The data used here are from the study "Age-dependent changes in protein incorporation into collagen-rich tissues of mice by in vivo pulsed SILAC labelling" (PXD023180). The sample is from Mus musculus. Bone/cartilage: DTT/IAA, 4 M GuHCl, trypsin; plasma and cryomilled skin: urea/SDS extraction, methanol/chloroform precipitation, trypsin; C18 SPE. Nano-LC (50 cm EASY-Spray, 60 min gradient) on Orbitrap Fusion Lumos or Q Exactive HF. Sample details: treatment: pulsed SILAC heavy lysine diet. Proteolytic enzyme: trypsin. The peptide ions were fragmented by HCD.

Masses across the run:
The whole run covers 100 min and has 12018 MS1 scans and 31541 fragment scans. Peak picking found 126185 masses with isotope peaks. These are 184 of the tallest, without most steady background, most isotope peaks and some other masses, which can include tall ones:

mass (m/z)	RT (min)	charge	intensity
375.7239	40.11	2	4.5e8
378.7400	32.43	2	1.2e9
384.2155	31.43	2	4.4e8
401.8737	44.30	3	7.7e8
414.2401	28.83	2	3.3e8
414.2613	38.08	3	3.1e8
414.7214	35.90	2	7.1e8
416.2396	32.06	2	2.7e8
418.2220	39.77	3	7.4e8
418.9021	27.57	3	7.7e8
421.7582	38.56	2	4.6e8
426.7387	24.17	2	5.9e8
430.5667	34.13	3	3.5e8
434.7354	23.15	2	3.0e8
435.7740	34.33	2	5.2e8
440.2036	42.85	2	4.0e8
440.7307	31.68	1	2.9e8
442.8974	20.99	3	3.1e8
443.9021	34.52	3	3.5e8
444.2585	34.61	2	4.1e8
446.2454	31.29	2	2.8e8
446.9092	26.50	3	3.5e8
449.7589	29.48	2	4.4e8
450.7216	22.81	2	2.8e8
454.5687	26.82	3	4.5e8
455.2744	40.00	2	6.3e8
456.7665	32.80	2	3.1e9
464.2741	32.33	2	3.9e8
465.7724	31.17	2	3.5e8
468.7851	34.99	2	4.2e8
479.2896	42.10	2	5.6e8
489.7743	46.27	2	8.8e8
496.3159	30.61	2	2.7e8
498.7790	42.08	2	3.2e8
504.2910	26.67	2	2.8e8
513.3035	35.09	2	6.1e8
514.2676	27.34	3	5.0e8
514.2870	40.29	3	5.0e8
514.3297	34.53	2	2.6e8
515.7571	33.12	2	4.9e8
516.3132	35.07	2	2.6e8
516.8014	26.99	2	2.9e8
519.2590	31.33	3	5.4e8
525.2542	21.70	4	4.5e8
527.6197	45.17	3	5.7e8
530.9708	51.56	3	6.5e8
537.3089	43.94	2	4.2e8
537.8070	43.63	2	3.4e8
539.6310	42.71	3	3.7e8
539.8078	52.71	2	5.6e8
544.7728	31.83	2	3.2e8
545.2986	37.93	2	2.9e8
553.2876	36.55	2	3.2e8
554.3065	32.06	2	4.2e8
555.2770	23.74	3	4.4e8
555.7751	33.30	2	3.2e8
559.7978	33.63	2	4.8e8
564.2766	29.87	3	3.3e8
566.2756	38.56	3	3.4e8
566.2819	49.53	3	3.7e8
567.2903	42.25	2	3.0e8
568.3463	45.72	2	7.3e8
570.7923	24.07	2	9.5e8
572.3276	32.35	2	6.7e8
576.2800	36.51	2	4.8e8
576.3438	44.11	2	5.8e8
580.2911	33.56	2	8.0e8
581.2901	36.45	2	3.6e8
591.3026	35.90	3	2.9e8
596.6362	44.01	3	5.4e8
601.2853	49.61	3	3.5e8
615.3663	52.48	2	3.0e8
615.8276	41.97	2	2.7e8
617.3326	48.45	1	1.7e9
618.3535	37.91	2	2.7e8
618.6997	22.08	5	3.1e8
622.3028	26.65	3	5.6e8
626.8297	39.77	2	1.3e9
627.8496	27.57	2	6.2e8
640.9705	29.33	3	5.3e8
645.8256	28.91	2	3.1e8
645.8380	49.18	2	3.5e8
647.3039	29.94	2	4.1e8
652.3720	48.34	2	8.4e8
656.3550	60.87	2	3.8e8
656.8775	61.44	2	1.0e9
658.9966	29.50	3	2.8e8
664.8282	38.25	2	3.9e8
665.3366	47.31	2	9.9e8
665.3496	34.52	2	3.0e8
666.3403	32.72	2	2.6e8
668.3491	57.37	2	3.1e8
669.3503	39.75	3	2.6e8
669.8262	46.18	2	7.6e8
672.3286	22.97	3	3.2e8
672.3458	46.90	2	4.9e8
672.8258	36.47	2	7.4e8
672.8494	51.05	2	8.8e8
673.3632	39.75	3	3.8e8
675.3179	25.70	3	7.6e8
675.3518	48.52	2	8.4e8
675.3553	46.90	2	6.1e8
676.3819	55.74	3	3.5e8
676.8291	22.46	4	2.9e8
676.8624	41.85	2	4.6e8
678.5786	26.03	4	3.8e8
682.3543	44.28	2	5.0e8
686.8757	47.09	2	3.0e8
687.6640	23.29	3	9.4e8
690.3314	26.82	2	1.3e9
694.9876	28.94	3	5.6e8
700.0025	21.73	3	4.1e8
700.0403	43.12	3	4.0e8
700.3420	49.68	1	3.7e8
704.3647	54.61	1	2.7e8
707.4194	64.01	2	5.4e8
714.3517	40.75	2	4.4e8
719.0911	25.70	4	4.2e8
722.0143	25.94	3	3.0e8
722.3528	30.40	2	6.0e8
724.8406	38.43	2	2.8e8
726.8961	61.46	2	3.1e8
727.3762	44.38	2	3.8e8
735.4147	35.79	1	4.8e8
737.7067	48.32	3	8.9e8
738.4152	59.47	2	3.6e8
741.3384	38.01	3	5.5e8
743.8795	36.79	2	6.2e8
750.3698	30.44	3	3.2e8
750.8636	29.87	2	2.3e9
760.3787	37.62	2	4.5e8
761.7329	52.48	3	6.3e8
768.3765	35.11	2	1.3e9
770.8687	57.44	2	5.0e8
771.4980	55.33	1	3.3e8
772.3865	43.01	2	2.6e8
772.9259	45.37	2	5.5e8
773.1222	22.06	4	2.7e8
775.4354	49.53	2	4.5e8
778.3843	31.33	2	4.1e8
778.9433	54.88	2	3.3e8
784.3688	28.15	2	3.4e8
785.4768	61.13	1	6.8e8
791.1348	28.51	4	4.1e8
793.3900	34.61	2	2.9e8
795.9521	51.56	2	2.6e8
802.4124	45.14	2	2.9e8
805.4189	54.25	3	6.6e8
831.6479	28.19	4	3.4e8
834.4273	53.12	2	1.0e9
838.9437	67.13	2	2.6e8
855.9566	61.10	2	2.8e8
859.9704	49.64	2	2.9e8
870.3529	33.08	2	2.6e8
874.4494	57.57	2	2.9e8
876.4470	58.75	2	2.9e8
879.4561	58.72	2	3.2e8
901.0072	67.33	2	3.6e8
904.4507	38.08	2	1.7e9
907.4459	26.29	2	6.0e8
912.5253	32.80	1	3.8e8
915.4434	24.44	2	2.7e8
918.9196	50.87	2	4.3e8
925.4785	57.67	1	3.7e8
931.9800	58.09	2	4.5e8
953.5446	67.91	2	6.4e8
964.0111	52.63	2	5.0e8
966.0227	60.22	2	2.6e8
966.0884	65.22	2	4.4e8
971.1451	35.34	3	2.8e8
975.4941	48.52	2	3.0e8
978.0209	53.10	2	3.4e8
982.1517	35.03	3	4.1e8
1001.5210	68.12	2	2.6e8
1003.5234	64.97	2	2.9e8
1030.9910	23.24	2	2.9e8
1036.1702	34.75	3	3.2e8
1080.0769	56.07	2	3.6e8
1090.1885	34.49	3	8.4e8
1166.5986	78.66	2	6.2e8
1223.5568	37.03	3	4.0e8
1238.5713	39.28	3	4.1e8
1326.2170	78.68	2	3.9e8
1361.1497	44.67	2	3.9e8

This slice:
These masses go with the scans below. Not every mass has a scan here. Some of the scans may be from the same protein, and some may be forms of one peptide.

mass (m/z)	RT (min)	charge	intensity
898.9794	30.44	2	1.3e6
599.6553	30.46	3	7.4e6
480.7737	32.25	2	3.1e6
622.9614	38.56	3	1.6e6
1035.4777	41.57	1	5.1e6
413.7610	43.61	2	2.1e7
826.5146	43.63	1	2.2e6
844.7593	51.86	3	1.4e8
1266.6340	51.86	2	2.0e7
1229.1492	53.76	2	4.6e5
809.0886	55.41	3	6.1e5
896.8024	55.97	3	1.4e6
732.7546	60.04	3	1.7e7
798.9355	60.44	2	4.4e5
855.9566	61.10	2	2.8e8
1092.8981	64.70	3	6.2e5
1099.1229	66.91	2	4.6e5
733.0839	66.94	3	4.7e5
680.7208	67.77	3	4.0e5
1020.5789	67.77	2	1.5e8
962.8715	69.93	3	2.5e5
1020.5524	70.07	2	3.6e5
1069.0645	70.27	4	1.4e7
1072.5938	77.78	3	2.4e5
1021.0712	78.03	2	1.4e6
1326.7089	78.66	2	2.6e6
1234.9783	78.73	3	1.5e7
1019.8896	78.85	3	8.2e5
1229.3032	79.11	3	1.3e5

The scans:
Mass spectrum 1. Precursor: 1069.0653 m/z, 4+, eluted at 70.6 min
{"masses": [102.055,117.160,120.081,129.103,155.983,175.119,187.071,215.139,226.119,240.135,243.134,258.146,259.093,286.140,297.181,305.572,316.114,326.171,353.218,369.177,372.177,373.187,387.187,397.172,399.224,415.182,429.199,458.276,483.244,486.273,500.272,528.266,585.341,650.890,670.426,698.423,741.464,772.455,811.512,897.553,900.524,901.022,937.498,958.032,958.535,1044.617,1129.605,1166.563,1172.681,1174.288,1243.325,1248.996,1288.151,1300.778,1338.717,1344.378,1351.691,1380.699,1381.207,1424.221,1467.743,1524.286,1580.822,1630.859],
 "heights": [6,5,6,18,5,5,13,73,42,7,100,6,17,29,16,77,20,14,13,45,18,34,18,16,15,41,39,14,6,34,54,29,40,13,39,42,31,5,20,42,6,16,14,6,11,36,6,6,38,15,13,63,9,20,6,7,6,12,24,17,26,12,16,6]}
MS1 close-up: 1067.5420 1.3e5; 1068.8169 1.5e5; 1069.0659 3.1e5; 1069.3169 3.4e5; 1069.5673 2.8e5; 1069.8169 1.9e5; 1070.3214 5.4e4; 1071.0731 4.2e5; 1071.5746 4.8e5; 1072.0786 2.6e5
Match: IEEGVPQFLVLISSGKSDDEVDDSAVELKQFGVAPLTIAR picked at isotope +1
Confidence in the match: very likely, 90%
Ion assignments: {"102.055": "immonium E", "120.081": "immonium F", "175.119": "y1", "187.071": "int EG", "215.139": "a2", "226.119": "int PQ", "240.135": "int SAV-H2O", "243.134": "b2", "258.146": "int SAV", "259.093": "int EE", "286.140": "int EGV", "316.114": "int EEG", "372.177": "b3", "373.187": "int PQF", "387.187": "int SAVE", "415.182": "int EEGV", "429.199": "b4", "486.273": "int PQFL", "500.272": "a5", "528.266": "b5", "585.341": "int PQFLV", "650.890": "y12++", "670.426": "y6", "698.423": "y13-H2O++", "741.464": "y7", "897.553": "y9", "900.524": "y17++", "901.022": "y17++ isotope", "958.032": "y18++", "958.535": "y18++ isotope", "1044.617": "y10", "1129.605": "y21++", "1172.681": "y11", "1248.996": "y35+++", "1288.151": "y24++", "1300.778": "y12", "1380.699": "y26++", "1381.207": "y26++ isotope", "1424.221": "y27++", "1467.743": "y28++", "1524.286": "y29++", "1580.822": "y30++"}

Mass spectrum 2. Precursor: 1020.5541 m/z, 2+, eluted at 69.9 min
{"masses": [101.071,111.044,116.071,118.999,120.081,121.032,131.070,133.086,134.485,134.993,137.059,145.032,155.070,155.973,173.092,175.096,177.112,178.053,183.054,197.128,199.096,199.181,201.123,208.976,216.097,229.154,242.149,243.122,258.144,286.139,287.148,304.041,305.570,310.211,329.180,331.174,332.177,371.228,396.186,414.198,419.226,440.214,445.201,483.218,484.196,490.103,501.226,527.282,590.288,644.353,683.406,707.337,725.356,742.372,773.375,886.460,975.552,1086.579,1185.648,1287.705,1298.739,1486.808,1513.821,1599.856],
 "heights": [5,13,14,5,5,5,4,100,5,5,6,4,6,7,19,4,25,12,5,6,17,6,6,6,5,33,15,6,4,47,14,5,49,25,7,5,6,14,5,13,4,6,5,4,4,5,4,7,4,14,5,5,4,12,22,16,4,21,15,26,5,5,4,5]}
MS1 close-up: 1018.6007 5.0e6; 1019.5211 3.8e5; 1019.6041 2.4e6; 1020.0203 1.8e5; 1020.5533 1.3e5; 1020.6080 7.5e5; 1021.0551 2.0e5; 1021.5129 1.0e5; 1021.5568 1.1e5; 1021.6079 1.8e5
Match: IGDLQSQIVSLLKAEQGSGP
Confidence in the match: near certain, 98%
Ion assignments: {"101.071": "immonium Q", "116.071": "y1", "173.092": "y2", "258.144": "a3", "286.139": "b3", "287.148": "b3 isotope", "329.180": "int LQS", "414.198": "int GDLQ", "445.201": "y5", "527.282": "b5", "742.372": "b7", "773.375": "y8", "886.460": "y9", "1086.579": "y11", "1185.648": "y12", "1298.739": "y13", "1513.821": "y15"}

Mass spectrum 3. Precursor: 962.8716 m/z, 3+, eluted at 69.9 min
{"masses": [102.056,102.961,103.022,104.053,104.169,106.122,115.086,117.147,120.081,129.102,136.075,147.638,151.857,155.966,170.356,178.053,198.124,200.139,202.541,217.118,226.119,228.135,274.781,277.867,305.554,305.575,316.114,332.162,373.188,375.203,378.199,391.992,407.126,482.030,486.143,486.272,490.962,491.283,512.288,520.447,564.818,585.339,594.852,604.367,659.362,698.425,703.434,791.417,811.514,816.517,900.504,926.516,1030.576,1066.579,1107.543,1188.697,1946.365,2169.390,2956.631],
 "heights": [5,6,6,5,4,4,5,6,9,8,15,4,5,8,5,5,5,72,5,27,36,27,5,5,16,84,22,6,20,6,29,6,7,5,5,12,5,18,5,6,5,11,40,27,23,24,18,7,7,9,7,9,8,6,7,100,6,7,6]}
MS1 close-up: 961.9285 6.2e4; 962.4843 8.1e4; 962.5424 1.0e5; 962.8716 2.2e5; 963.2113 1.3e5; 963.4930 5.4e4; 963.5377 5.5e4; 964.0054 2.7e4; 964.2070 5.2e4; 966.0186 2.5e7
Match: NIFQRPLGSRIEEGVPQFLVLISSGK picked at isotope +2
Confidence in the match: very likely, 90%
Ion assignments: {"102.056": "immonium E", "120.081": "immonium F", "129.102": "y1-H2O", "198.124": "int PQ-CO", "200.139": "a2", "226.119": "int PQ", "228.135": "b2", "316.114": "int EEG", "373.188": "int PQF", "375.203": "b3", "378.199": "y4", "486.272": "int SRIE", "491.283": "y5", "585.339": "int PQFLV", "594.852": "y11++", "604.367": "y6", "659.362": "b5", "698.425": "int PQFLVL", "703.434": "y7", "816.517": "y8", "926.516": "b8", "1188.697": "y11"}

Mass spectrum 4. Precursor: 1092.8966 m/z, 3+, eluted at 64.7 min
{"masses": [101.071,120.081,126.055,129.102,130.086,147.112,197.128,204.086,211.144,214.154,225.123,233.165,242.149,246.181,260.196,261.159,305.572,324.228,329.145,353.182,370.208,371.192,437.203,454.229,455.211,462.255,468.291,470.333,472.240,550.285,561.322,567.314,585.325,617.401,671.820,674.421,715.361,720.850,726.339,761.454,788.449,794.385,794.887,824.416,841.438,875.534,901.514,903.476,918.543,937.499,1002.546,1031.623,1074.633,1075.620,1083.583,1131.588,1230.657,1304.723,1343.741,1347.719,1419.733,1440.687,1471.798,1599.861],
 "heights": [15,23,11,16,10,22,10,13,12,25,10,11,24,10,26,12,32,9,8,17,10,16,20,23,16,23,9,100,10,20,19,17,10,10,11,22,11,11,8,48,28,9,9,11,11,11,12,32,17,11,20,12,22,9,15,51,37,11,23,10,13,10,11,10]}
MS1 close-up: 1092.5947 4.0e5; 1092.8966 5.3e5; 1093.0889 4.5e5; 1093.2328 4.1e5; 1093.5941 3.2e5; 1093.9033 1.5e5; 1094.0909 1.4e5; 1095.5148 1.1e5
Match: AEQGSGPVSGEKDVVFLIDGSEGVRSGFPLLK picked at isotope +2
Confidence in the match: very likely, 90%
Ion assignments: {"101.071": "immonium Q", "120.081": "immonium F", "129.102": "y1-H2O", "130.086": "y1-NH3", "147.112": "y1", "260.196": "y2", "324.228": "int PLL", "329.145": "b3", "470.333": "y4", "472.240": "int EKDV", "617.401": "y5", "674.421": "y6", "720.850": "b15++", "726.339": "b8", "761.454": "y7", "794.385": "b16++", "794.887": "b16++ isotope", "1440.687": "b15"}

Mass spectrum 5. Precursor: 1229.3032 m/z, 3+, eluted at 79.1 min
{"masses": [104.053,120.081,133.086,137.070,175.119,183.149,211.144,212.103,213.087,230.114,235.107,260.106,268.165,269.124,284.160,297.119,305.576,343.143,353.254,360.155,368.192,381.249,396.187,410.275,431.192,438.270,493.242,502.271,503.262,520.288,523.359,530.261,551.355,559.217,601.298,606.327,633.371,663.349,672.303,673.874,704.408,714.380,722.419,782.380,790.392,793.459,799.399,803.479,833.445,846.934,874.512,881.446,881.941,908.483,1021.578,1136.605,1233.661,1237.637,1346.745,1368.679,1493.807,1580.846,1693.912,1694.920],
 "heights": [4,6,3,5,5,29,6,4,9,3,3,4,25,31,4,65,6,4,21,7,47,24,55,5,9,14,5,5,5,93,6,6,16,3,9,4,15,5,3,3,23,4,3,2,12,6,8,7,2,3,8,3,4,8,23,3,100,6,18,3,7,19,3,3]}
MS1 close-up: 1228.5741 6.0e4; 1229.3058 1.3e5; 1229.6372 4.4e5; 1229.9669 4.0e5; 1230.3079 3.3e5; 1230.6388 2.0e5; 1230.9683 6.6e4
Match: (-17.03)-QGGAVPIGIGIGNADISEMQTISFIPDFAVAIPTFR
Confidence in the match: near certain, 99%
Ion assignments: {"104.053": "immonium M", "120.081": "immonium F", "175.119": "y1", "183.149": "int PI-CO", "211.144": "int PI", "212.103": "int QT-H2O", "213.087": "int PD", "230.114": "int QT", "235.107": "int SF", "260.106": "int MQ", "268.165": "int AVP", "269.124": "a4", "297.119": "b4", "360.155": "int PDF", "368.192": "a5", "381.249": "int AVPI", "396.187": "b5", "431.192": "int PDFA", "438.270": "int PIGIG", "493.242": "b6", "502.271": "y4-H2O", "503.262": "y4-NH3", "520.288": "y4", "530.261": "int PDFAV", "551.355": "int PIGIGI", "601.298": "int PDFAVA", "606.327": "b7", "633.371": "y5", "663.349": "b8", "673.874": "y12++", "704.408": "y6", "803.479": "y7", "833.445": "b10", "874.512": "y8", "1021.578": "y9", "1136.605": "y10", "1233.661": "y11", "1346.745": "y12", "1493.807": "y13", "1580.846": "y14", "1693.912": "y15", "1694.920": "y15 isotope"}

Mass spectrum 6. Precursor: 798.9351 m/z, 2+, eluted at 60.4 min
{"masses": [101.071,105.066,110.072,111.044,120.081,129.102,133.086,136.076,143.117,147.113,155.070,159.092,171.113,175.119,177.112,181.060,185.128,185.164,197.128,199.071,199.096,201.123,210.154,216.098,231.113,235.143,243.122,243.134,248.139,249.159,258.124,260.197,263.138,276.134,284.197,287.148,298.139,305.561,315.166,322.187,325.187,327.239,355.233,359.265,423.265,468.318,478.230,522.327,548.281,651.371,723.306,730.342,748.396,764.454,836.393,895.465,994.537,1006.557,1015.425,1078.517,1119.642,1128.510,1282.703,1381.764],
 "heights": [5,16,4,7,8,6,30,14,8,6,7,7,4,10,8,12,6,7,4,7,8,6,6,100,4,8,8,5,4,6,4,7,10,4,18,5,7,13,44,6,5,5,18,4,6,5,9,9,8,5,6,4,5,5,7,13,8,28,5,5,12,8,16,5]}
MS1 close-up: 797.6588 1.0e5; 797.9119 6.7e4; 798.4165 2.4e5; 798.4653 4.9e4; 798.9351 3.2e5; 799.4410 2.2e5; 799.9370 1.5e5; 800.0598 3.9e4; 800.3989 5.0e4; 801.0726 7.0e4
Match: SQVYIGNALEYVLK
Confidence in the match: near certain, 99%
Ion assignments: {"101.071": "immonium Q", "129.102": "y1-H2O", "136.076": "immonium Y", "143.117": "int IG-CO", "147.113": "y1", "171.113": "int IG", "185.128": "int AL", "199.071": "b2-NH3", "216.098": "b2", "235.143": "int VY-CO", "243.134": "int LE", "260.197": "y2", "263.138": "int VY", "298.139": "b3-NH3", "315.166": "b3", "359.265": "y3", "478.230": "b4", "522.327": "y4", "651.371": "y5", "764.454": "y6", "1006.557": "y9", "1119.642": "y10", "1282.703": "y11", "1381.764": "y12"}

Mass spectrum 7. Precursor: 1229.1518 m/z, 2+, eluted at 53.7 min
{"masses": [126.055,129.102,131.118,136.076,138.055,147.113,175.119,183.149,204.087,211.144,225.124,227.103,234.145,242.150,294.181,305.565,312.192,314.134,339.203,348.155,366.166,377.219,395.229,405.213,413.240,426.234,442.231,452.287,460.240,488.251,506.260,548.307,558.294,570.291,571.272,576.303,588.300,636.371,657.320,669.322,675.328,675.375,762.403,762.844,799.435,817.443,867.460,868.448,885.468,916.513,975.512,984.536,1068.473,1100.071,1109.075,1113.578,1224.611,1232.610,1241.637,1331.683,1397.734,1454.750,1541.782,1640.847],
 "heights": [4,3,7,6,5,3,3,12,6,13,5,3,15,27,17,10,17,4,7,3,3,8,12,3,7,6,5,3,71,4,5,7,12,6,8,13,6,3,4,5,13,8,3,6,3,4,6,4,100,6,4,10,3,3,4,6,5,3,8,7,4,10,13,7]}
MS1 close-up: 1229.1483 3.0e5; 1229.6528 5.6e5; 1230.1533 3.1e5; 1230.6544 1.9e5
Match: IQPLTTYVSGGVQEVPLSQPESK
Confidence in the match: near certain, 99%
Ion assignments: {"129.102": "y1-H2O", "136.076": "immonium Y", "147.113": "y1", "183.149": "int PL-CO", "211.144": "int PL", "225.124": "b2-NH3", "227.103": "int PE", "234.145": "y2", "242.150": "b2", "294.181": "int PLT-H2O", "312.192": "int PLT", "314.134": "int PES", "339.203": "b3", "348.155": "int TTY-H2O", "366.166": "int TTY", "413.240": "int PLTT", "426.234": "int PLSQ", "442.231": "y4-H2O", "452.287": "b4", "460.240": "y4", "570.291": "y5-H2O", "571.272": "y5-NH3", "576.303": "int PLTTY", "588.300": "y5", "636.371": "b6-H2O", "657.320": "y6-H2O", "675.328": "y6", "675.375": "int PLTTYV", "799.435": "b7-H2O", "817.443": "b7", "867.460": "y8-H2O", "868.448": "y8-NH3", "885.468": "y8", "916.513": "b8", "984.536": "y9", "1100.071": "y21-NH3++", "1113.578": "y10", "1224.611": "y11-NH3", "1241.637": "y11", "1397.734": "y13", "1454.750": "y14", "1541.782": "y15", "1640.847": "y16"}

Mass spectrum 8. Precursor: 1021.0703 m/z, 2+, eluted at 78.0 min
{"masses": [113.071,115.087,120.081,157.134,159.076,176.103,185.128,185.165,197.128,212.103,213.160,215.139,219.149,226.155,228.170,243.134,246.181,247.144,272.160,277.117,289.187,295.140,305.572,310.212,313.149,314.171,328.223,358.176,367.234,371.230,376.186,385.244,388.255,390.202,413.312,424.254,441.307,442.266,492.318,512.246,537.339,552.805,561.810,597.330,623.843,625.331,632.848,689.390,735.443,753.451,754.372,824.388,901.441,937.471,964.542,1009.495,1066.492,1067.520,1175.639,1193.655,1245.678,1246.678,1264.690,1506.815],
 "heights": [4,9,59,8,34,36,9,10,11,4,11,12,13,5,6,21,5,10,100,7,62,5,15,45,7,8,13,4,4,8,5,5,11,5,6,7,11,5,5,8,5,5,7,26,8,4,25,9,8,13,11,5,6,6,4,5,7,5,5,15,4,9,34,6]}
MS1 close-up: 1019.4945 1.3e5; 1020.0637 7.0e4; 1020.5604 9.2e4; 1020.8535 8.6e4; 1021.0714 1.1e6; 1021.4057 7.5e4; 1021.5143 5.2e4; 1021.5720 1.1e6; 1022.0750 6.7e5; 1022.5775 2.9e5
Match: LTLLGGPTPNTGAALEFVLR(+0.98)
Confidence in the match: very likely, 90%
Ion assignments: {"120.081": "immonium F", "157.134": "int AL-CO", "159.076": "y1-NH3", "176.103": "y1", "185.128": "int AL", "185.165": "int VL-CO", "197.128": "b2-H2O", "212.103": "int PN", "213.160": "int VL", "215.139": "b2", "219.149": "int FV-CO", "243.134": "int LE", "247.144": "int FV", "272.160": "y2-NH3", "277.117": "int EF", "289.187": "y2", "295.140": "int TPN-H2O", "310.212": "b3-H2O", "313.149": "int TPN", "314.171": "int ALE", "328.223": "b3", "358.176": "int EFV-H2O", "371.230": "y3-NH3", "376.186": "int EFV", "385.244": "int TLLG", "388.255": "y3", "390.202": "int LEF", "413.312": "a4", "441.307": "b4", "512.246": "int PNTGAA", "537.339": "b6-H2O", "735.443": "b8-H2O", "753.451": "b8", "964.542": "b10", "1175.639": "b13-H2O", "1193.655": "b13", "1246.678": "b14-H2O", "1264.690": "b14", "1506.815": "b16"}

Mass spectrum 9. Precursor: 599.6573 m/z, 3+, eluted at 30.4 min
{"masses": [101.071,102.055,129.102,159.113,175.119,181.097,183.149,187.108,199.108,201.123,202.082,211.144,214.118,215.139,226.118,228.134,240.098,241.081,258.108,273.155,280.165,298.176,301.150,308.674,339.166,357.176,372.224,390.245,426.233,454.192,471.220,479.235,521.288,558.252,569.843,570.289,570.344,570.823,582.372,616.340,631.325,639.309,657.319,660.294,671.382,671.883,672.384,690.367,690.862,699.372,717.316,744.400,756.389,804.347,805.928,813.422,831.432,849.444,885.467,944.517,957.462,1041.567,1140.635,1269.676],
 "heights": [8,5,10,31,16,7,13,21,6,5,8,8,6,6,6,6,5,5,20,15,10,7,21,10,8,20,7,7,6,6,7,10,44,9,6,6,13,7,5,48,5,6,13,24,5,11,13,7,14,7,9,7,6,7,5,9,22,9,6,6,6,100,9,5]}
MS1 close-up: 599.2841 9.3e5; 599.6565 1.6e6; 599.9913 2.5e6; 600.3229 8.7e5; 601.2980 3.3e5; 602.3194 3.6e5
Match: VSGGVQEVPLSQPESKR
Confidence in the match: near certain, 99%
Ion assignments: {"101.071": "immonium Q", "102.055": "immonium E", "159.113": "a2", "175.119": "y1", "183.149": "int PL-CO", "187.108": "b2", "201.123": "int LS", "202.082": "int SGG", "211.144": "int PL", "214.118": "int GGV", "226.118": "b3-H2O", "228.134": "int VQ", "240.098": "int QE-H2O", "258.108": "int QE", "273.155": "a4", "280.165": "int PLS-H2O", "298.176": "int PLS", "301.150": "b4", "308.674": "y5++", "339.166": "int VQE-H2O", "357.176": "int VQE", "390.245": "y3", "426.233": "int PLSQ", "521.288": "y9++", "570.823": "y10++", "616.340": "y5", "639.309": "b7-H2O", "657.319": "b7", "690.367": "y12-H2O++", "690.862": "y12-NH3++", "699.372": "y12++", "744.400": "y6", "756.389": "b8", "805.928": "y15++", "813.422": "y7-H2O", "831.432": "y7", "849.444": "y16++", "944.517": "y8", "1041.567": "y9", "1140.635": "y10", "1269.676": "y11"}

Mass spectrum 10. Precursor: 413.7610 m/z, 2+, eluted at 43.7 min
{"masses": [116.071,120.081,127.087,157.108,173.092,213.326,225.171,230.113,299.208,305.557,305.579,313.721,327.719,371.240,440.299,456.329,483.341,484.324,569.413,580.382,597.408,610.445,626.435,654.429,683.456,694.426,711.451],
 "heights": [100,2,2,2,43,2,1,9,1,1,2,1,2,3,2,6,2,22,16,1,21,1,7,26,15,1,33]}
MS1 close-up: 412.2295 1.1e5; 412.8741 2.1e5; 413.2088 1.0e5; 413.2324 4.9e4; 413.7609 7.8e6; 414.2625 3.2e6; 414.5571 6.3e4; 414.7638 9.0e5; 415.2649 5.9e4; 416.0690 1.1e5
Match: RLTLLGGP
Confidence in the match: near certain, 99%
Ion assignments: {"116.071": "y1", "173.092": "y2", "230.113": "y3", "299.208": "b5++", "327.719": "b6++", "371.240": "b3", "456.329": "a4", "484.324": "b4", "569.413": "a5", "580.382": "b5-NH3", "597.408": "b5", "626.435": "a6", "654.429": "b6", "683.456": "a7", "694.426": "b7-NH3", "711.451": "b7"}

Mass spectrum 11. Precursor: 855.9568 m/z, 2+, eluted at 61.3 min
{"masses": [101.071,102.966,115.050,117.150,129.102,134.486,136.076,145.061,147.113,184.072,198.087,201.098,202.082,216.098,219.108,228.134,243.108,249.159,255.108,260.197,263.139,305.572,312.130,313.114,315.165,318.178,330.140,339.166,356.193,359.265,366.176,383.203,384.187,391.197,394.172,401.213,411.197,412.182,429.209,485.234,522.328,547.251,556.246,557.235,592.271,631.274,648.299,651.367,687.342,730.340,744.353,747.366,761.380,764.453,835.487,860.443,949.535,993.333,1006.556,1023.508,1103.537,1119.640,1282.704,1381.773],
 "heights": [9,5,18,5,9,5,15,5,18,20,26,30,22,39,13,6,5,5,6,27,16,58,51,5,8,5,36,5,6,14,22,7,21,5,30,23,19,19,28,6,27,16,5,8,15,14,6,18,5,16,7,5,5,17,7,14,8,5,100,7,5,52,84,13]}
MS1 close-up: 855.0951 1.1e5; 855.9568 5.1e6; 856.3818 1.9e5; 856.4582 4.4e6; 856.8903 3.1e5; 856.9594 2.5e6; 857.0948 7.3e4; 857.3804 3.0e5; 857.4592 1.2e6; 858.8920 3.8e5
Against scan 6, this peptide measures about 114.04 Da heavier. The peaks in common include that scan's y3, y4, y5, y6, y9, y10, y11 and y12. Moved by the same mass: scan 6's b2 to 330.140 (b4 here), b3 to 429.209 (b5 here), b4 to 592.271 (b6 here).
Match: GGSQVYIGNALEYVLK
Confidence in the match: near certain, 99%
Ion assignments: {"101.071": "immonium Q", "115.050": "b2", "129.102": "y1-H2O", "136.076": "immonium Y", "145.061": "int GS", "147.113": "y1", "184.072": "b3-H2O", "198.087": "int SQ-H2O", "202.082": "b3", "216.098": "int SQ", "228.134": "int QV", "243.108": "int GNA", "260.197": "y2", "263.139": "int VY", "312.130": "b4-H2O", "313.114": "b4-NH3", "315.165": "int SQV", "330.140": "b4", "356.193": "int IGNA", "359.265": "y3", "391.197": "int QVY", "401.213": "a5", "411.197": "b5-H2O", "412.182": "b5-NH3", "429.209": "b5", "522.328": "y4", "592.271": "b6", "651.367": "y5", "687.342": "b7-H2O", "764.453": "y6", "835.487": "y7", "949.535": "y8", "1006.556": "y9", "1119.640": "y10", "1282.704": "y11", "1381.773": "y12"}

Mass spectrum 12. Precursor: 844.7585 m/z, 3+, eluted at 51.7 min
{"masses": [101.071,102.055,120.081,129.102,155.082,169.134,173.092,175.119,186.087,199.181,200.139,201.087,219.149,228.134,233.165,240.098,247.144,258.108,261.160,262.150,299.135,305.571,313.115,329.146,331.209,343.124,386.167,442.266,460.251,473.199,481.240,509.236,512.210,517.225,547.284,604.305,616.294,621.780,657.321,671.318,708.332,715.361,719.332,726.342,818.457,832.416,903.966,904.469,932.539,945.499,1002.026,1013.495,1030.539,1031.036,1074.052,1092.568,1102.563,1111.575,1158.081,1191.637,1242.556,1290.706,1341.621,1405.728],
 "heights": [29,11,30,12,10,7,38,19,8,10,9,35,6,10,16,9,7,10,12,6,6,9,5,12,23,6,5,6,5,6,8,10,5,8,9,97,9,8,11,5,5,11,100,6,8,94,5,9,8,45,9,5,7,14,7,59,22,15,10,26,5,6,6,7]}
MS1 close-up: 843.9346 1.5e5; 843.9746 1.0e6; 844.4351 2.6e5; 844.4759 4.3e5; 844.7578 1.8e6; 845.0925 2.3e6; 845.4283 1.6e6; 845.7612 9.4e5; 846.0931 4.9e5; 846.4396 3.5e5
Match: AEQGSGPVSGEKDVVFLIDGSEGVR
Confidence in the match: near certain, 99%
Ion assignments: {"101.071": "immonium Q", "102.055": "immonium E", "120.081": "immonium F", "155.082": "int GP", "173.092": "a2", "175.119": "y1", "186.087": "int QG", "201.087": "b2", "219.149": "int VF-CO", "233.165": "int FL-CO", "240.098": "int EQ-H2O", "247.144": "int VF", "258.108": "int EQ", "261.160": "int FL", "299.135": "int GSGP", "329.146": "b3", "331.209": "y3", "386.167": "b4", "442.266": "int KDVV", "460.251": "y4", "473.199": "b5", "512.210": "b6-H2O", "547.284": "y5", "604.305": "y6", "621.780": "b13++", "671.318": "b14++", "708.332": "b8-H2O", "719.332": "y7", "726.342": "b8", "832.416": "y8", "903.966": "y17++", "904.469": "y17++ isotope", "945.499": "y9", "1002.026": "y19++", "1030.539": "y20++", "1031.036": "y20++ isotope", "1074.052": "y21++", "1092.568": "y10", "1102.563": "y22++", "1158.081": "y23-NH3++", "1191.637": "y11", "1242.556": "b13", "1290.706": "y12", "1341.621": "b14", "1405.728": "y13"}

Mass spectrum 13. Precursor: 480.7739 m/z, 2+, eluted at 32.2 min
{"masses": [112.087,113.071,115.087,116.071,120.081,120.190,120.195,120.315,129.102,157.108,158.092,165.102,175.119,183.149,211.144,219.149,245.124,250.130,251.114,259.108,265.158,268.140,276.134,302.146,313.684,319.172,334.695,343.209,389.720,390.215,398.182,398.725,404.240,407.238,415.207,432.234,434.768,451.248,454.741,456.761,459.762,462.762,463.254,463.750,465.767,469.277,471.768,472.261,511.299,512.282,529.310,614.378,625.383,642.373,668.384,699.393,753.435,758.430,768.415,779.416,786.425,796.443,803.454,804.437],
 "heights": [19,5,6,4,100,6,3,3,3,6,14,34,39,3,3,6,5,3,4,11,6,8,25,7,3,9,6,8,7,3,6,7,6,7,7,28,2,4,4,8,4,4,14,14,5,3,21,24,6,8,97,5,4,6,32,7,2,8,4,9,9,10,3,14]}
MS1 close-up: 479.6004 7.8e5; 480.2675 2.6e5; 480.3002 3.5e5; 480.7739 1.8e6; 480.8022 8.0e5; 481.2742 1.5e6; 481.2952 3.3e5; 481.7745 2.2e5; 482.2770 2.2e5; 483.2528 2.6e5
Match: FQRPLGSR
Confidence in the match: near certain, 99%
Ion assignments: {"112.087": "immonium R-NH3", "120.081": "immonium F", "157.108": "y1-H2O", "158.092": "y1-NH3", "175.119": "y1", "183.149": "int PL-CO", "211.144": "int PL", "245.124": "y2-NH3", "259.108": "b2-NH3", "276.134": "b2", "302.146": "y3-NH3", "319.172": "y3", "334.695": "y6-NH3++", "343.209": "y6++", "398.725": "y7-NH3++", "404.240": "a3", "407.238": "y7++", "415.207": "b3-NH3", "432.234": "b3", "471.768": "precursor-H2O++", "472.261": "precursor-NH3++", "511.299": "y5-H2O", "512.282": "y5-NH3", "529.310": "y5", "614.378": "a5", "642.373": "b5", "668.384": "y6-NH3", "699.393": "b6", "758.430": "a7", "768.415": "b7-H2O", "786.425": "b7", "796.443": "y7-NH3"}

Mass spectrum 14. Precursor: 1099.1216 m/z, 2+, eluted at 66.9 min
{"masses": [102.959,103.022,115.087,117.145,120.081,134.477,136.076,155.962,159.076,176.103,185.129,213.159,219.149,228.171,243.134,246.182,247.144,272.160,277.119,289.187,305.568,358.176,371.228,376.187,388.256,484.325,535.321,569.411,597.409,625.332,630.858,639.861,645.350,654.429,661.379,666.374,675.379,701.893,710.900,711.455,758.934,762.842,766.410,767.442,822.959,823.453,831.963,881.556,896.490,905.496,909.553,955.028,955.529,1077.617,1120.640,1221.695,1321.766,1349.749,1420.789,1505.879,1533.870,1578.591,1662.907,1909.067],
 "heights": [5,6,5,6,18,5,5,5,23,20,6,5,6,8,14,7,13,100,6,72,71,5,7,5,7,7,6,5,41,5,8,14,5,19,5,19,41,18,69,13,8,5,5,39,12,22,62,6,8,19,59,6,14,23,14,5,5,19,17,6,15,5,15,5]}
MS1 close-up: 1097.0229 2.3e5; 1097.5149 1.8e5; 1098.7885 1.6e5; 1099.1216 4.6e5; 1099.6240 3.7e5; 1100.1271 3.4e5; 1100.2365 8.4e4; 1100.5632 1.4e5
Against scan 8, this peptide measures about 156.10 Da heavier. Recurring here: scan 8's y1, y2 and y3. Moved by the same mass: scan 8's b3 to 484.325 (b4 here), b4 to 597.409 (b5 here), b8 to 909.553 (b9 here), b10 to 1120.640 (b11 here), b13 to 1349.749 (b14 here).
Match: RLTLLGGPTPNTGAALEFVLR(+0.98)
Confidence in the match: very likely, 90%
Ion assignments: {"120.081": "immonium F", "159.076": "y1-NH3", "176.103": "y1", "185.129": "int AL", "213.159": "int VL", "219.149": "int FV-CO", "243.134": "int LE", "247.144": "int FV", "272.160": "y2-NH3", "277.119": "int EF", "289.187": "y2", "358.176": "int EFV-H2O", "376.187": "int EFV", "388.256": "y3", "484.325": "b4", "535.321": "y4", "569.411": "a5", "597.409": "b5", "630.858": "b13-H2O++", "639.861": "b13++", "654.429": "b6", "666.374": "b14-H2O++", "675.379": "b14++", "701.893": "b15-H2O++", "710.900": "b15++", "711.455": "b7", "758.934": "b16-NH3++", "767.442": "b16++", "822.959": "b17-H2O++", "823.453": "b17-NH3++", "831.963": "b17++", "881.556": "a9", "896.490": "b18-H2O++", "905.496": "b18++", "909.553": "b9", "955.028": "b19++", "955.529": "y19-H2O++", "1120.640": "b11", "1221.695": "b12", "1321.766": "a14", "1349.749": "b14", "1420.789": "b15", "1505.879": "a16", "1533.870": "b16", "1662.907": "b17", "1909.067": "b19"}

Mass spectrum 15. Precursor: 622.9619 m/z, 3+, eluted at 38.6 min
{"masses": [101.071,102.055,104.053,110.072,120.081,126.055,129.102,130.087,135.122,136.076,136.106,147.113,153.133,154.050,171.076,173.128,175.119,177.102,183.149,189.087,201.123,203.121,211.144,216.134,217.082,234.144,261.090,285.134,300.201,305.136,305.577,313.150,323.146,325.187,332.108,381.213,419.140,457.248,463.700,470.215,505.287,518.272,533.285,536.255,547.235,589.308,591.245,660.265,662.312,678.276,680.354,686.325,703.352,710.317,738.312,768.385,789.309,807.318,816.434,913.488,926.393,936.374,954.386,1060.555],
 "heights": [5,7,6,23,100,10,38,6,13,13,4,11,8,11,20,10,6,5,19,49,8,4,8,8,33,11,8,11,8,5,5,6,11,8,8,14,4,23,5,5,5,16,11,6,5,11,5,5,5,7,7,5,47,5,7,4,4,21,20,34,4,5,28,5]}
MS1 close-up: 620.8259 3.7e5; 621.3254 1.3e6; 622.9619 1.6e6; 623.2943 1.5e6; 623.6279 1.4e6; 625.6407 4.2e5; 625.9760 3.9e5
Match: SEDSKMEFPLNAHFSK
Confidence in the match: near certain, 99%
Ion assignments: {"102.055": "immonium E", "104.053": "immonium M", "110.072": "immonium H", "120.081": "immonium F", "129.102": "y1-H2O", "130.087": "y1-NH3", "147.113": "y1", "183.149": "int PL-CO", "189.087": "a2", "211.144": "int PL", "216.134": "y2-H2O", "217.082": "b2", "234.144": "y2", "261.090": "int ME", "285.134": "int HF", "323.146": "int NAH", "325.187": "int PLN", "332.108": "b3", "381.213": "y3", "419.140": "b4", "457.248": "y8++", "470.215": "int NAHF", "518.272": "y4", "533.285": "int PLNAH", "536.255": "int KMEF", "547.235": "b5", "589.308": "y5", "660.265": "b6-H2O", "678.276": "b6", "680.354": "int PLNAHF", "686.325": "y6-NH3", "703.352": "y6", "768.385": "y13++", "789.309": "b7-H2O", "807.318": "b7", "816.434": "y7", "913.488": "y8", "926.393": "a8", "936.374": "b8-H2O", "954.386": "b8", "1060.555": "y9"}

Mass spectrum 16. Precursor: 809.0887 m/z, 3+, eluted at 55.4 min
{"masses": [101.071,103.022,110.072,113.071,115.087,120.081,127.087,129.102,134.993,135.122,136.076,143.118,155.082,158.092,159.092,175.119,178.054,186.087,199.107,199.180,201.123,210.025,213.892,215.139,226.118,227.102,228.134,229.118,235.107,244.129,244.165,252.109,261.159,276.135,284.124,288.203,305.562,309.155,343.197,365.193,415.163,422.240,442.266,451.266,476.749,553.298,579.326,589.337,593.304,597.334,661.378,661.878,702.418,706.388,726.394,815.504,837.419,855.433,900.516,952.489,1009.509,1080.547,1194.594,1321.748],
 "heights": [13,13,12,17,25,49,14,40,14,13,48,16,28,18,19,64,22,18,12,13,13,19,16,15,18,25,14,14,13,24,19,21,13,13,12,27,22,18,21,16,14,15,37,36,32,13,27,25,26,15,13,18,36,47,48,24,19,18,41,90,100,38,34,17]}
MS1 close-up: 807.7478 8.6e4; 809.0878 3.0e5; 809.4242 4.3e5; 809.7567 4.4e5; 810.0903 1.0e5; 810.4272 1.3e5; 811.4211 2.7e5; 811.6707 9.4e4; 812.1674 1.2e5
Match: KDVVFLIDGSRN(+0.98)AGPEFQYIR
Confidence in the match: very likely, 85%
Ion assignments: {"101.071": "immonium Q", "120.081": "immonium F", "127.087": "int GP-CO", "136.076": "immonium Y", "155.082": "int GP", "158.092": "y1-NH3", "175.119": "y1", "201.123": "int ID-CO", "226.118": "b2-H2O", "227.102": "b2-NH3", "229.118": "int ID", "244.129": "b2", "261.159": "int FL", "276.135": "int FQ", "284.124": "int GPE", "288.203": "y2", "343.197": "b3", "442.266": "b4", "451.266": "y3", "476.749": "y7++", "579.326": "y4", "589.337": "b5", "702.418": "b6", "726.394": "y5", "815.504": "b7", "837.419": "y6-H2O", "855.433": "y6", "952.489": "y7", "1009.509": "y8", "1080.547": "y9"}

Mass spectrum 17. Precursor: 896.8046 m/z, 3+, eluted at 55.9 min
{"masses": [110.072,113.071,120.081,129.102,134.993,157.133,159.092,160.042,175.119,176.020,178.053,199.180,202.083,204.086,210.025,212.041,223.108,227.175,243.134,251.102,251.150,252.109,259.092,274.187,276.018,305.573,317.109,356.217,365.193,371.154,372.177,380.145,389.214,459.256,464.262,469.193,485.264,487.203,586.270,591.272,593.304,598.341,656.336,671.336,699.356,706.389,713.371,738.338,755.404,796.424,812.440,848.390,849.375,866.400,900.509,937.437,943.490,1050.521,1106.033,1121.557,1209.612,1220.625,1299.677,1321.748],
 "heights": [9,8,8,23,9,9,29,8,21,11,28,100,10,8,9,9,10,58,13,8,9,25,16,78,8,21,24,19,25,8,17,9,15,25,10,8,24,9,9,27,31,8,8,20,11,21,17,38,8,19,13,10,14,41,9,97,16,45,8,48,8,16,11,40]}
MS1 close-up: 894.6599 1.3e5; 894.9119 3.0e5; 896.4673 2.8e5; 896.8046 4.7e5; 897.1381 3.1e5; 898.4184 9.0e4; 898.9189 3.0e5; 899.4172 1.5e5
Match: IIEELDVKPDGTRVAIAQFSDDVR picked at isotope +2
Confidence in the match: near certain, 99%
Ion assignments: {"120.081": "immonium F", "175.119": "y1", "199.180": "a2", "227.175": "b2", "243.134": "int IE", "259.092": "int EE", "274.187": "y2", "356.217": "b3", "371.154": "int PDGT", "372.177": "int IEE", "389.214": "y3", "485.264": "b4", "487.203": "int EELD", "591.272": "y5", "598.341": "b5", "713.371": "b6", "738.338": "y6", "812.440": "b7", "848.390": "y7-H2O", "849.375": "y7-NH3", "866.400": "y7", "937.437": "y8", "1050.521": "y9", "1121.557": "y10", "1220.625": "y11"}

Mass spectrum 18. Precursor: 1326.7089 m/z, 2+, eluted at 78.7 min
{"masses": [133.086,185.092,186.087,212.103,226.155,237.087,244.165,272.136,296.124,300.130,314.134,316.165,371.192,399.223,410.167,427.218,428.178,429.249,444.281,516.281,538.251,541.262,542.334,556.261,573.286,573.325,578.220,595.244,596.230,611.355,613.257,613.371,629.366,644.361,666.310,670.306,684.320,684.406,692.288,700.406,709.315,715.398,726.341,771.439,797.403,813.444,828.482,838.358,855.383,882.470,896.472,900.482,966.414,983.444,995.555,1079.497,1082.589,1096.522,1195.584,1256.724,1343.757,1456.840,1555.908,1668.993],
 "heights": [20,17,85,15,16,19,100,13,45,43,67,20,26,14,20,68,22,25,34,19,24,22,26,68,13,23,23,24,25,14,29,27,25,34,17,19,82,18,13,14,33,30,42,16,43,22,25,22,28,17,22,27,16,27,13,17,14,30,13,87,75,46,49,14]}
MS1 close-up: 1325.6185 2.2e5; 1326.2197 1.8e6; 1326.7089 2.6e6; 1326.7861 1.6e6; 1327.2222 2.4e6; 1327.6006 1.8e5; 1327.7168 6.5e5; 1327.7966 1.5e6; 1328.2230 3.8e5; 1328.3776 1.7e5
Match: NANPSELEQIVLSPAFILAAESLPK picked at isotope +1
Confidence in the match: very likely, 90%
Ion assignments: {"185.092": "int PS", "186.087": "b2", "212.103": "int NP", "226.155": "y2-H2O", "244.165": "y2", "272.136": "a3", "296.124": "int PSE-H2O", "300.130": "b3", "314.134": "int PSE", "316.165": "int PAF", "371.192": "int LEQ", "427.218": "int PSEL", "428.178": "int NPSE", "429.249": "int PAFI", "444.281": "y4", "542.334": "int PAFIL", "556.261": "int PSELE", "573.325": "y5", "595.244": "b6-H2O", "596.230": "b6-NH3", "613.257": "b6", "613.371": "int PAFILA", "644.361": "y6", "684.320": "int PSELEQ", "709.315": "b7-NH3", "715.398": "y7", "726.341": "b7", "828.482": "y8", "838.358": "b8-NH3", "855.383": "b8", "966.414": "b9-NH3", "983.444": "b9", "1079.497": "b10-NH3", "1096.522": "b10", "1195.584": "b11", "1256.724": "y12", "1343.757": "y13", "1456.840": "y14", "1555.908": "y15", "1668.993": "y16"}

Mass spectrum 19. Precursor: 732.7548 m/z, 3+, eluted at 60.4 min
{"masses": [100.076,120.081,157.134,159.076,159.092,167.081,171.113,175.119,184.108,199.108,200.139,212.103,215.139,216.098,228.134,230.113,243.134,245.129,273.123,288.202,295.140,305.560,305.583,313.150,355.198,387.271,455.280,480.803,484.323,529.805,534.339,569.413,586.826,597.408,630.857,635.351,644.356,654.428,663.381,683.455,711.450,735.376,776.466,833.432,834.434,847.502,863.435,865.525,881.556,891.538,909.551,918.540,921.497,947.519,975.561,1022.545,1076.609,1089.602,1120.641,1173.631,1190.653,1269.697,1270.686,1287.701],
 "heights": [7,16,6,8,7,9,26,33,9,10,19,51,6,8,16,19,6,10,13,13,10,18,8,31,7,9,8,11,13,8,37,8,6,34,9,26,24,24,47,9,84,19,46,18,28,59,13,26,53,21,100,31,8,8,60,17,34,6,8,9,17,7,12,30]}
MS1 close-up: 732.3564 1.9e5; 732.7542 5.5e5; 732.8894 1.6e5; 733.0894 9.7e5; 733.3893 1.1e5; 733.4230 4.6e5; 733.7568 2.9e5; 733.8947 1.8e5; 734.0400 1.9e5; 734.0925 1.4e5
Compared with scan 14, this peptide measures about 0.99 Da lighter. Recurring here: that scan's b4, b5, b6, b7, b9 and b11. Moved by the same mass: that scan's y1 to 175.119, y2 to 288.202, y3 to 387.271, y4 to 534.339.
Match: RLTLLGGPTPNTGAALEFVLR
Confidence in the match: near certain, 99%
Ion assignments: {"120.081": "immonium F", "159.076": "int TG", "171.113": "int LG", "175.119": "y1", "184.108": "int PN-CO", "199.108": "int PT", "212.103": "int PN", "215.139": "int LT", "216.098": "int NT", "228.134": "int LGG", "230.113": "int TGA", "243.134": "int LE", "273.123": "int NTG", "288.202": "y2", "295.140": "int TPN-H2O", "313.150": "int TPN", "387.271": "y3", "455.280": "b9++", "484.323": "b4", "529.805": "y10-H2O++", "534.339": "y4", "569.413": "a5", "586.826": "y11-H2O++", "597.408": "b5", "630.857": "b13-H2O++", "635.351": "y12-H2O++", "644.356": "y12++", "654.428": "b6", "663.381": "y5", "683.455": "a7", "711.450": "b7", "776.466": "y6", "847.502": "y7", "881.556": "a9", "891.538": "b9-H2O", "909.551": "b9", "918.540": "y8", "975.561": "y9", "1076.609": "y10", "1120.641": "b11", "1173.631": "y11-NH3", "1190.653": "y11", "1269.697": "y12-H2O", "1270.686": "y12-NH3", "1287.701": "y12"}

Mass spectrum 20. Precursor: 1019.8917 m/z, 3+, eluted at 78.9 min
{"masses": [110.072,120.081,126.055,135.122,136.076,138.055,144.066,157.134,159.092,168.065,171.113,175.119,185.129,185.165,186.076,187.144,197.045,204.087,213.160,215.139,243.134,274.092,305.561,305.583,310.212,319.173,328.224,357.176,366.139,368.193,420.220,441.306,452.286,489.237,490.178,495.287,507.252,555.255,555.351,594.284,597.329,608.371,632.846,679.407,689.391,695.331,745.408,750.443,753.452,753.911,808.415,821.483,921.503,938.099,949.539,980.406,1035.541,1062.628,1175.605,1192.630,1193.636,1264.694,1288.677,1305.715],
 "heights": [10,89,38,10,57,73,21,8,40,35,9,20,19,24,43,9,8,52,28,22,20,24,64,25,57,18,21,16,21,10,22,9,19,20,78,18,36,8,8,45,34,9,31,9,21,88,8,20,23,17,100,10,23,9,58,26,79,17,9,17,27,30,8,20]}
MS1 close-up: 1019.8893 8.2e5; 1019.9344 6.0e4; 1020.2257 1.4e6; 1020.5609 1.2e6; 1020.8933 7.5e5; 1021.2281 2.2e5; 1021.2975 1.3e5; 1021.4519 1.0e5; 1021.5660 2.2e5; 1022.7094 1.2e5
Against scan 8, the neutral mass is about 1016.53 Da heavier. Recurring here: scan 8's b2, b3, b4, b8 and b14. Shifted by that mass: scan 8's y1 to 1192.630 (y11 here), y2 to 1305.715 (y12 here).
Match: LTLLGGPTPNTGAALEFVLRN(+0.98)ILTSSTGSR
Confidence in the match: likely, 75%
Lower-ranked matches: LTLLGGPTPNTGAALEFVLRNILTSSTGSR picked at isotope +1 (long shot, 5%); LTLLGGPTPN(+0.98)TGAALEFVLRNILTSSTGSR (long shot, 5%)
Ion assignments (first sequence): {"120.081": "immonium F", "175.119": "y1", "187.144": "a2", "215.139": "b2", "310.212": "b3-H2O", "319.173": "y3", "328.224": "b3", "420.220": "y4", "441.306": "b4", "489.237": "y5-H2O", "507.252": "y5", "555.351": "b6", "594.284": "y6", "695.331": "y7", "753.452": "b8", "808.415": "y8", "921.503": "y9", "1192.630": "y11", "1264.694": "b14", "1288.677": "y12-NH3", "1305.715": "y12"}

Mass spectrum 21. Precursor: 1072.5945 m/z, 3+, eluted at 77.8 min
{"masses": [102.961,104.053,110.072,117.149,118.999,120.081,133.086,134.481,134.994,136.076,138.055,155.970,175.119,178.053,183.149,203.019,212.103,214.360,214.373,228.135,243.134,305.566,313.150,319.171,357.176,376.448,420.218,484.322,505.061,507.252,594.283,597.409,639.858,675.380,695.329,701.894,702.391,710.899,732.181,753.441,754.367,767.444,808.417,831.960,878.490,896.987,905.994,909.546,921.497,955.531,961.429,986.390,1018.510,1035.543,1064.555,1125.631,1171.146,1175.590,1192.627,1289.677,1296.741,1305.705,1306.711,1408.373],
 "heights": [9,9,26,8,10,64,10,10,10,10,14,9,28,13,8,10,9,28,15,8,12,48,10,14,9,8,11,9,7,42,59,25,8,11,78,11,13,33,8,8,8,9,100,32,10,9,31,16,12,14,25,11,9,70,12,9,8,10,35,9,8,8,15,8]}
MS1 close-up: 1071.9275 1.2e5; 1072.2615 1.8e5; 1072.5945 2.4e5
Match: RLTLLGGPTPNTGAALEFVLRNILTSSTGSR picked at isotope +3
Confidence in the match: likely, 65%
Lower-ranked matches: RLTLLGGPTPNTGAALEFVLRN(+0.98)ILTSSTGSR picked at isotope +2 (long shot, 25%)
Ion assignments (first sequence): {"120.081": "immonium F", "175.119": "y1", "212.103": "int PN", "228.135": "int NI", "243.134": "int LE", "313.150": "int TPN", "319.171": "y3", "420.218": "y4", "484.322": "b4", "507.252": "y5", "594.283": "y6", "597.409": "b5", "639.858": "b13++", "675.380": "b14++", "695.329": "y7", "701.894": "b15-H2O++", "702.391": "y13++", "710.899": "b15++", "767.444": "b16++", "808.417": "y8", "831.960": "b17++", "896.987": "y16++", "909.546": "b9", "921.497": "y9", "1018.510": "y10-NH3", "1035.543": "y10"}

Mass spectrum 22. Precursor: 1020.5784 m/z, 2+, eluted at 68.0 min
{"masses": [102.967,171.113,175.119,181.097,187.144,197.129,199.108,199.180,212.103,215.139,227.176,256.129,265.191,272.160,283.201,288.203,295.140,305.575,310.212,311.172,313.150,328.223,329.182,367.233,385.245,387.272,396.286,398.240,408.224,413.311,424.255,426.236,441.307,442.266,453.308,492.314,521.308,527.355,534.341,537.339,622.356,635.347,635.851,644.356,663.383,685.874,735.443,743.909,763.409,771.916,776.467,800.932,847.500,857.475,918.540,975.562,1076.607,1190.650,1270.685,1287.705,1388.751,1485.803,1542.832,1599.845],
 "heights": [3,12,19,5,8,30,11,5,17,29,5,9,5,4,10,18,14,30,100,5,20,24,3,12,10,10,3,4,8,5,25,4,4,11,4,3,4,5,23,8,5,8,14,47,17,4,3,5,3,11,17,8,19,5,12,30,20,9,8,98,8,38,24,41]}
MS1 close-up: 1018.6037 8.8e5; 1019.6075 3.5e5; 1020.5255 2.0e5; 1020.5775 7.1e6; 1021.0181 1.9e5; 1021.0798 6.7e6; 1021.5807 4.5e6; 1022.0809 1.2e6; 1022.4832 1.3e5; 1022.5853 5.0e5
Against scan 8, this peptide measures about 0.98 Da lighter. Shared peaks include scan 8's b2, b3 and b4. Moved by the same mass: that scan's y1 to 175.119, y2 to 288.203, y3 to 387.272.
Match: LTLLGGPTPNTGAALEFVLR
Confidence in the match: near certain, 99%
Ion assignments: {"171.113": "int LG", "175.119": "y1", "181.097": "int PT-H2O", "187.144": "a2", "197.129": "b2-H2O", "199.108": "int PT", "199.180": "int LL-CO", "212.103": "int PN", "215.139": "b2", "227.176": "int LL", "256.129": "int GPT", "288.203": "y2", "295.140": "int TPN-H2O", "310.212": "b3-H2O", "313.150": "int TPN", "328.223": "b3", "385.245": "int TLLG", "387.272": "y3", "413.311": "a4", "441.307": "b4", "534.341": "y4", "537.339": "b6-H2O", "635.347": "y12-H2O++", "644.356": "y12++", "663.383": "y5", "685.874": "y13-H2O++", "735.443": "b8-H2O", "763.409": "y15-NH3++", "771.916": "y15++", "776.467": "y6", "847.500": "y7", "918.540": "y8", "975.562": "y9", "1076.607": "y10", "1190.650": "y11", "1270.685": "y12-NH3", "1287.705": "y12", "1388.751": "y13", "1485.803": "y14", "1542.832": "y15", "1599.845": "y16"}

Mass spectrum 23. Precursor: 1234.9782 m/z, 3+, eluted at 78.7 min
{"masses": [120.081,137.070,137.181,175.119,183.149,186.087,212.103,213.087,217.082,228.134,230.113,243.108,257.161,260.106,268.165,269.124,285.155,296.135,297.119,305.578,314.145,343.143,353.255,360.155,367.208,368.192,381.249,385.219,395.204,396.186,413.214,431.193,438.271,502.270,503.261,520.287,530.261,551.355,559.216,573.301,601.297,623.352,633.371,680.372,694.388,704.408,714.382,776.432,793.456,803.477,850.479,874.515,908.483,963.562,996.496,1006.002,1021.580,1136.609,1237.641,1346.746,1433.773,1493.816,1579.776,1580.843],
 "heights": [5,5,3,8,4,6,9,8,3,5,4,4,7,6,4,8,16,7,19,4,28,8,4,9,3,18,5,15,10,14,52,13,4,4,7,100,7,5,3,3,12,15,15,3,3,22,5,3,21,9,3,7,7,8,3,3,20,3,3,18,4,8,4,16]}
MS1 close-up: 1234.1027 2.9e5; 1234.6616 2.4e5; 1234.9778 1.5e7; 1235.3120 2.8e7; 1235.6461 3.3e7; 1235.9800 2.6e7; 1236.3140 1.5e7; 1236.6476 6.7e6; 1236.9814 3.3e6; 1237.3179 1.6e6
Relative to scan 5, this peptide measures about 17.02 Da heavier. Shared peaks include that scan's y6, y7, y8, y9, y10, y12, y13 and y14. Moved by the same mass: that scan's b4 to 314.145, b5 to 413.214, b7 to 623.352, b8 to 680.372, b10 to 850.479.
Match: QGGAVPIGIGIGNADISEMQTISFIPDFAVAIPTFR
Confidence in the match: near certain, 99%
Ion assignments: {"120.081": "immonium F", "175.119": "y1", "186.087": "b2", "212.103": "int QT-H2O", "213.087": "int PD", "217.082": "int SE", "228.134": "int GAV", "230.113": "int QT", "243.108": "b3", "260.106": "int MQ", "268.165": "int AVP", "285.155": "int IGN", "296.135": "b4-H2O", "297.119": "b4-NH3", "314.145": "b4", "360.155": "int PDF", "381.249": "int AVPI", "385.219": "a5", "395.204": "b5-H2O", "396.186": "b5-NH3", "413.214": "b5", "431.193": "int PDFA", "438.271": "int PIGIG", "502.270": "y4-H2O", "503.261": "y4-NH3", "520.287": "y4", "530.261": "int PDFAV", "551.355": "int PIGIGI", "601.297": "int PDFAVA", "623.352": "b7", "633.371": "y5", "680.372": "b8", "704.408": "y6", "776.432": "b9-NH3", "793.456": "b9", "803.477": "y7", "850.479": "b10", "874.515": "y8", "963.562": "b11", "1021.580": "y9", "1136.609": "y10", "1346.746": "y12", "1433.773": "b16", "1493.816": "y13", "1580.843": "y14"}

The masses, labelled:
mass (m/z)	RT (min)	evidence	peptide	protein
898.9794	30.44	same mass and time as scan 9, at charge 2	VSGGVQEVPLSQPESKR	Col6a3
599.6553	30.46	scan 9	VSGGVQEVPLSQPESKR	Col6a3
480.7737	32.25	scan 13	FQRPLGSR	Col6a3
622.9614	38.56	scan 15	SEDSKMEFPLNAHFSK	Col6a3
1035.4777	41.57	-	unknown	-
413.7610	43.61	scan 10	RLTLLGGP	Col6a3
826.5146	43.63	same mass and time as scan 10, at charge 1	RLTLLGGP	Col6a3
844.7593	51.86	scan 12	AEQGSGPVSGEKDVVFLIDGSEGVR	Col6a3
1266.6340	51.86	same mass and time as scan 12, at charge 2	AEQGSGPVSGEKDVVFLIDGSEGVR	Col6a3
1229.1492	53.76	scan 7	IQPLTTYVSGGVQEVPLSQPESK	Col6a3
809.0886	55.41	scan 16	KDVVFLIDGSRN(+0.98)AGPEFQYIR	Col6a3
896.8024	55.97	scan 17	IIEELDVKPDGTRVAIAQFSDDVR picked at isotope +2	Col6a3
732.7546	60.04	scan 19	RLTLLGGPTPNTGAALEFVLR	Col6a3
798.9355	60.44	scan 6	SQVYIGNALEYVLK	Col6a3
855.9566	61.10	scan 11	GGSQVYIGNALEYVLK	Col6a3
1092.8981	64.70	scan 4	AEQGSGPVSGEKDVVFLIDGSEGVRSGFPLLK picked at isotope +2	Col6a3
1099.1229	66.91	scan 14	RLTLLGGPTPNTGAALEFVLR(+0.98)	Col6a3
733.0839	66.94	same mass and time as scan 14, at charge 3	RLTLLGGPTPNTGAALEFVLR(+0.98)	Col6a3
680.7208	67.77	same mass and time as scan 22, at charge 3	LTLLGGPTPNTGAALEFVLR	Col6a3
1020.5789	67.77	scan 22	LTLLGGPTPNTGAALEFVLR	Col6a3
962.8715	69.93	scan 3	NIFQRPLGSRIEEGVPQFLVLISSGK picked at isotope +2	Col6a3
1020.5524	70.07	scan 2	IGDLQSQIVSLLKAEQGSGP	Col6a3
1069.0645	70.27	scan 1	IEEGVPQFLVLISSGKSDDEVDDSAVELKQFGVAPLTIAR picked at isotope +1	Col6a3
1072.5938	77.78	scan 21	RLTLLGGPTPNTGAALEFVLRNILTSSTGSR picked at isotope +3 (uncertain)	Col6a3
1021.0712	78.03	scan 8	LTLLGGPTPNTGAALEFVLR(+0.98)	Col6a3
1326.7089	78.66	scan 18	NANPSELEQIVLSPAFILAAESLPK picked at isotope +1	Col6a3
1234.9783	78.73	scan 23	QGGAVPIGIGIGNADISEMQTISFIPDFAVAIPTFR	Col6a3
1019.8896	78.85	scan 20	LTLLGGPTPNTGAALEFVLRN(+0.98)ILTSSTGSR (uncertain)	Col6a3
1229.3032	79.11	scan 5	(-17.03)-QGGAVPIGIGIGNADISEMQTISFIPDFAVAIPTFR	Col6a3

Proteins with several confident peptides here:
- Scans 1, 2, 3, 4, 5, 6, 7, 8, 9, 10, 11, 12, 13, 14, 15, 16, 17, 18, 19, 20, 21, 22 and 23: 20 peptides of Collagen alpha-3(VI) chain (Col6a3, E9PWQ3). These scans cover residues 812-835, 861-884, 976-1045, 1094-1124, 1154-1189, 1229-1249, 1274-1289 and 1303-1368 of its 3284 residues.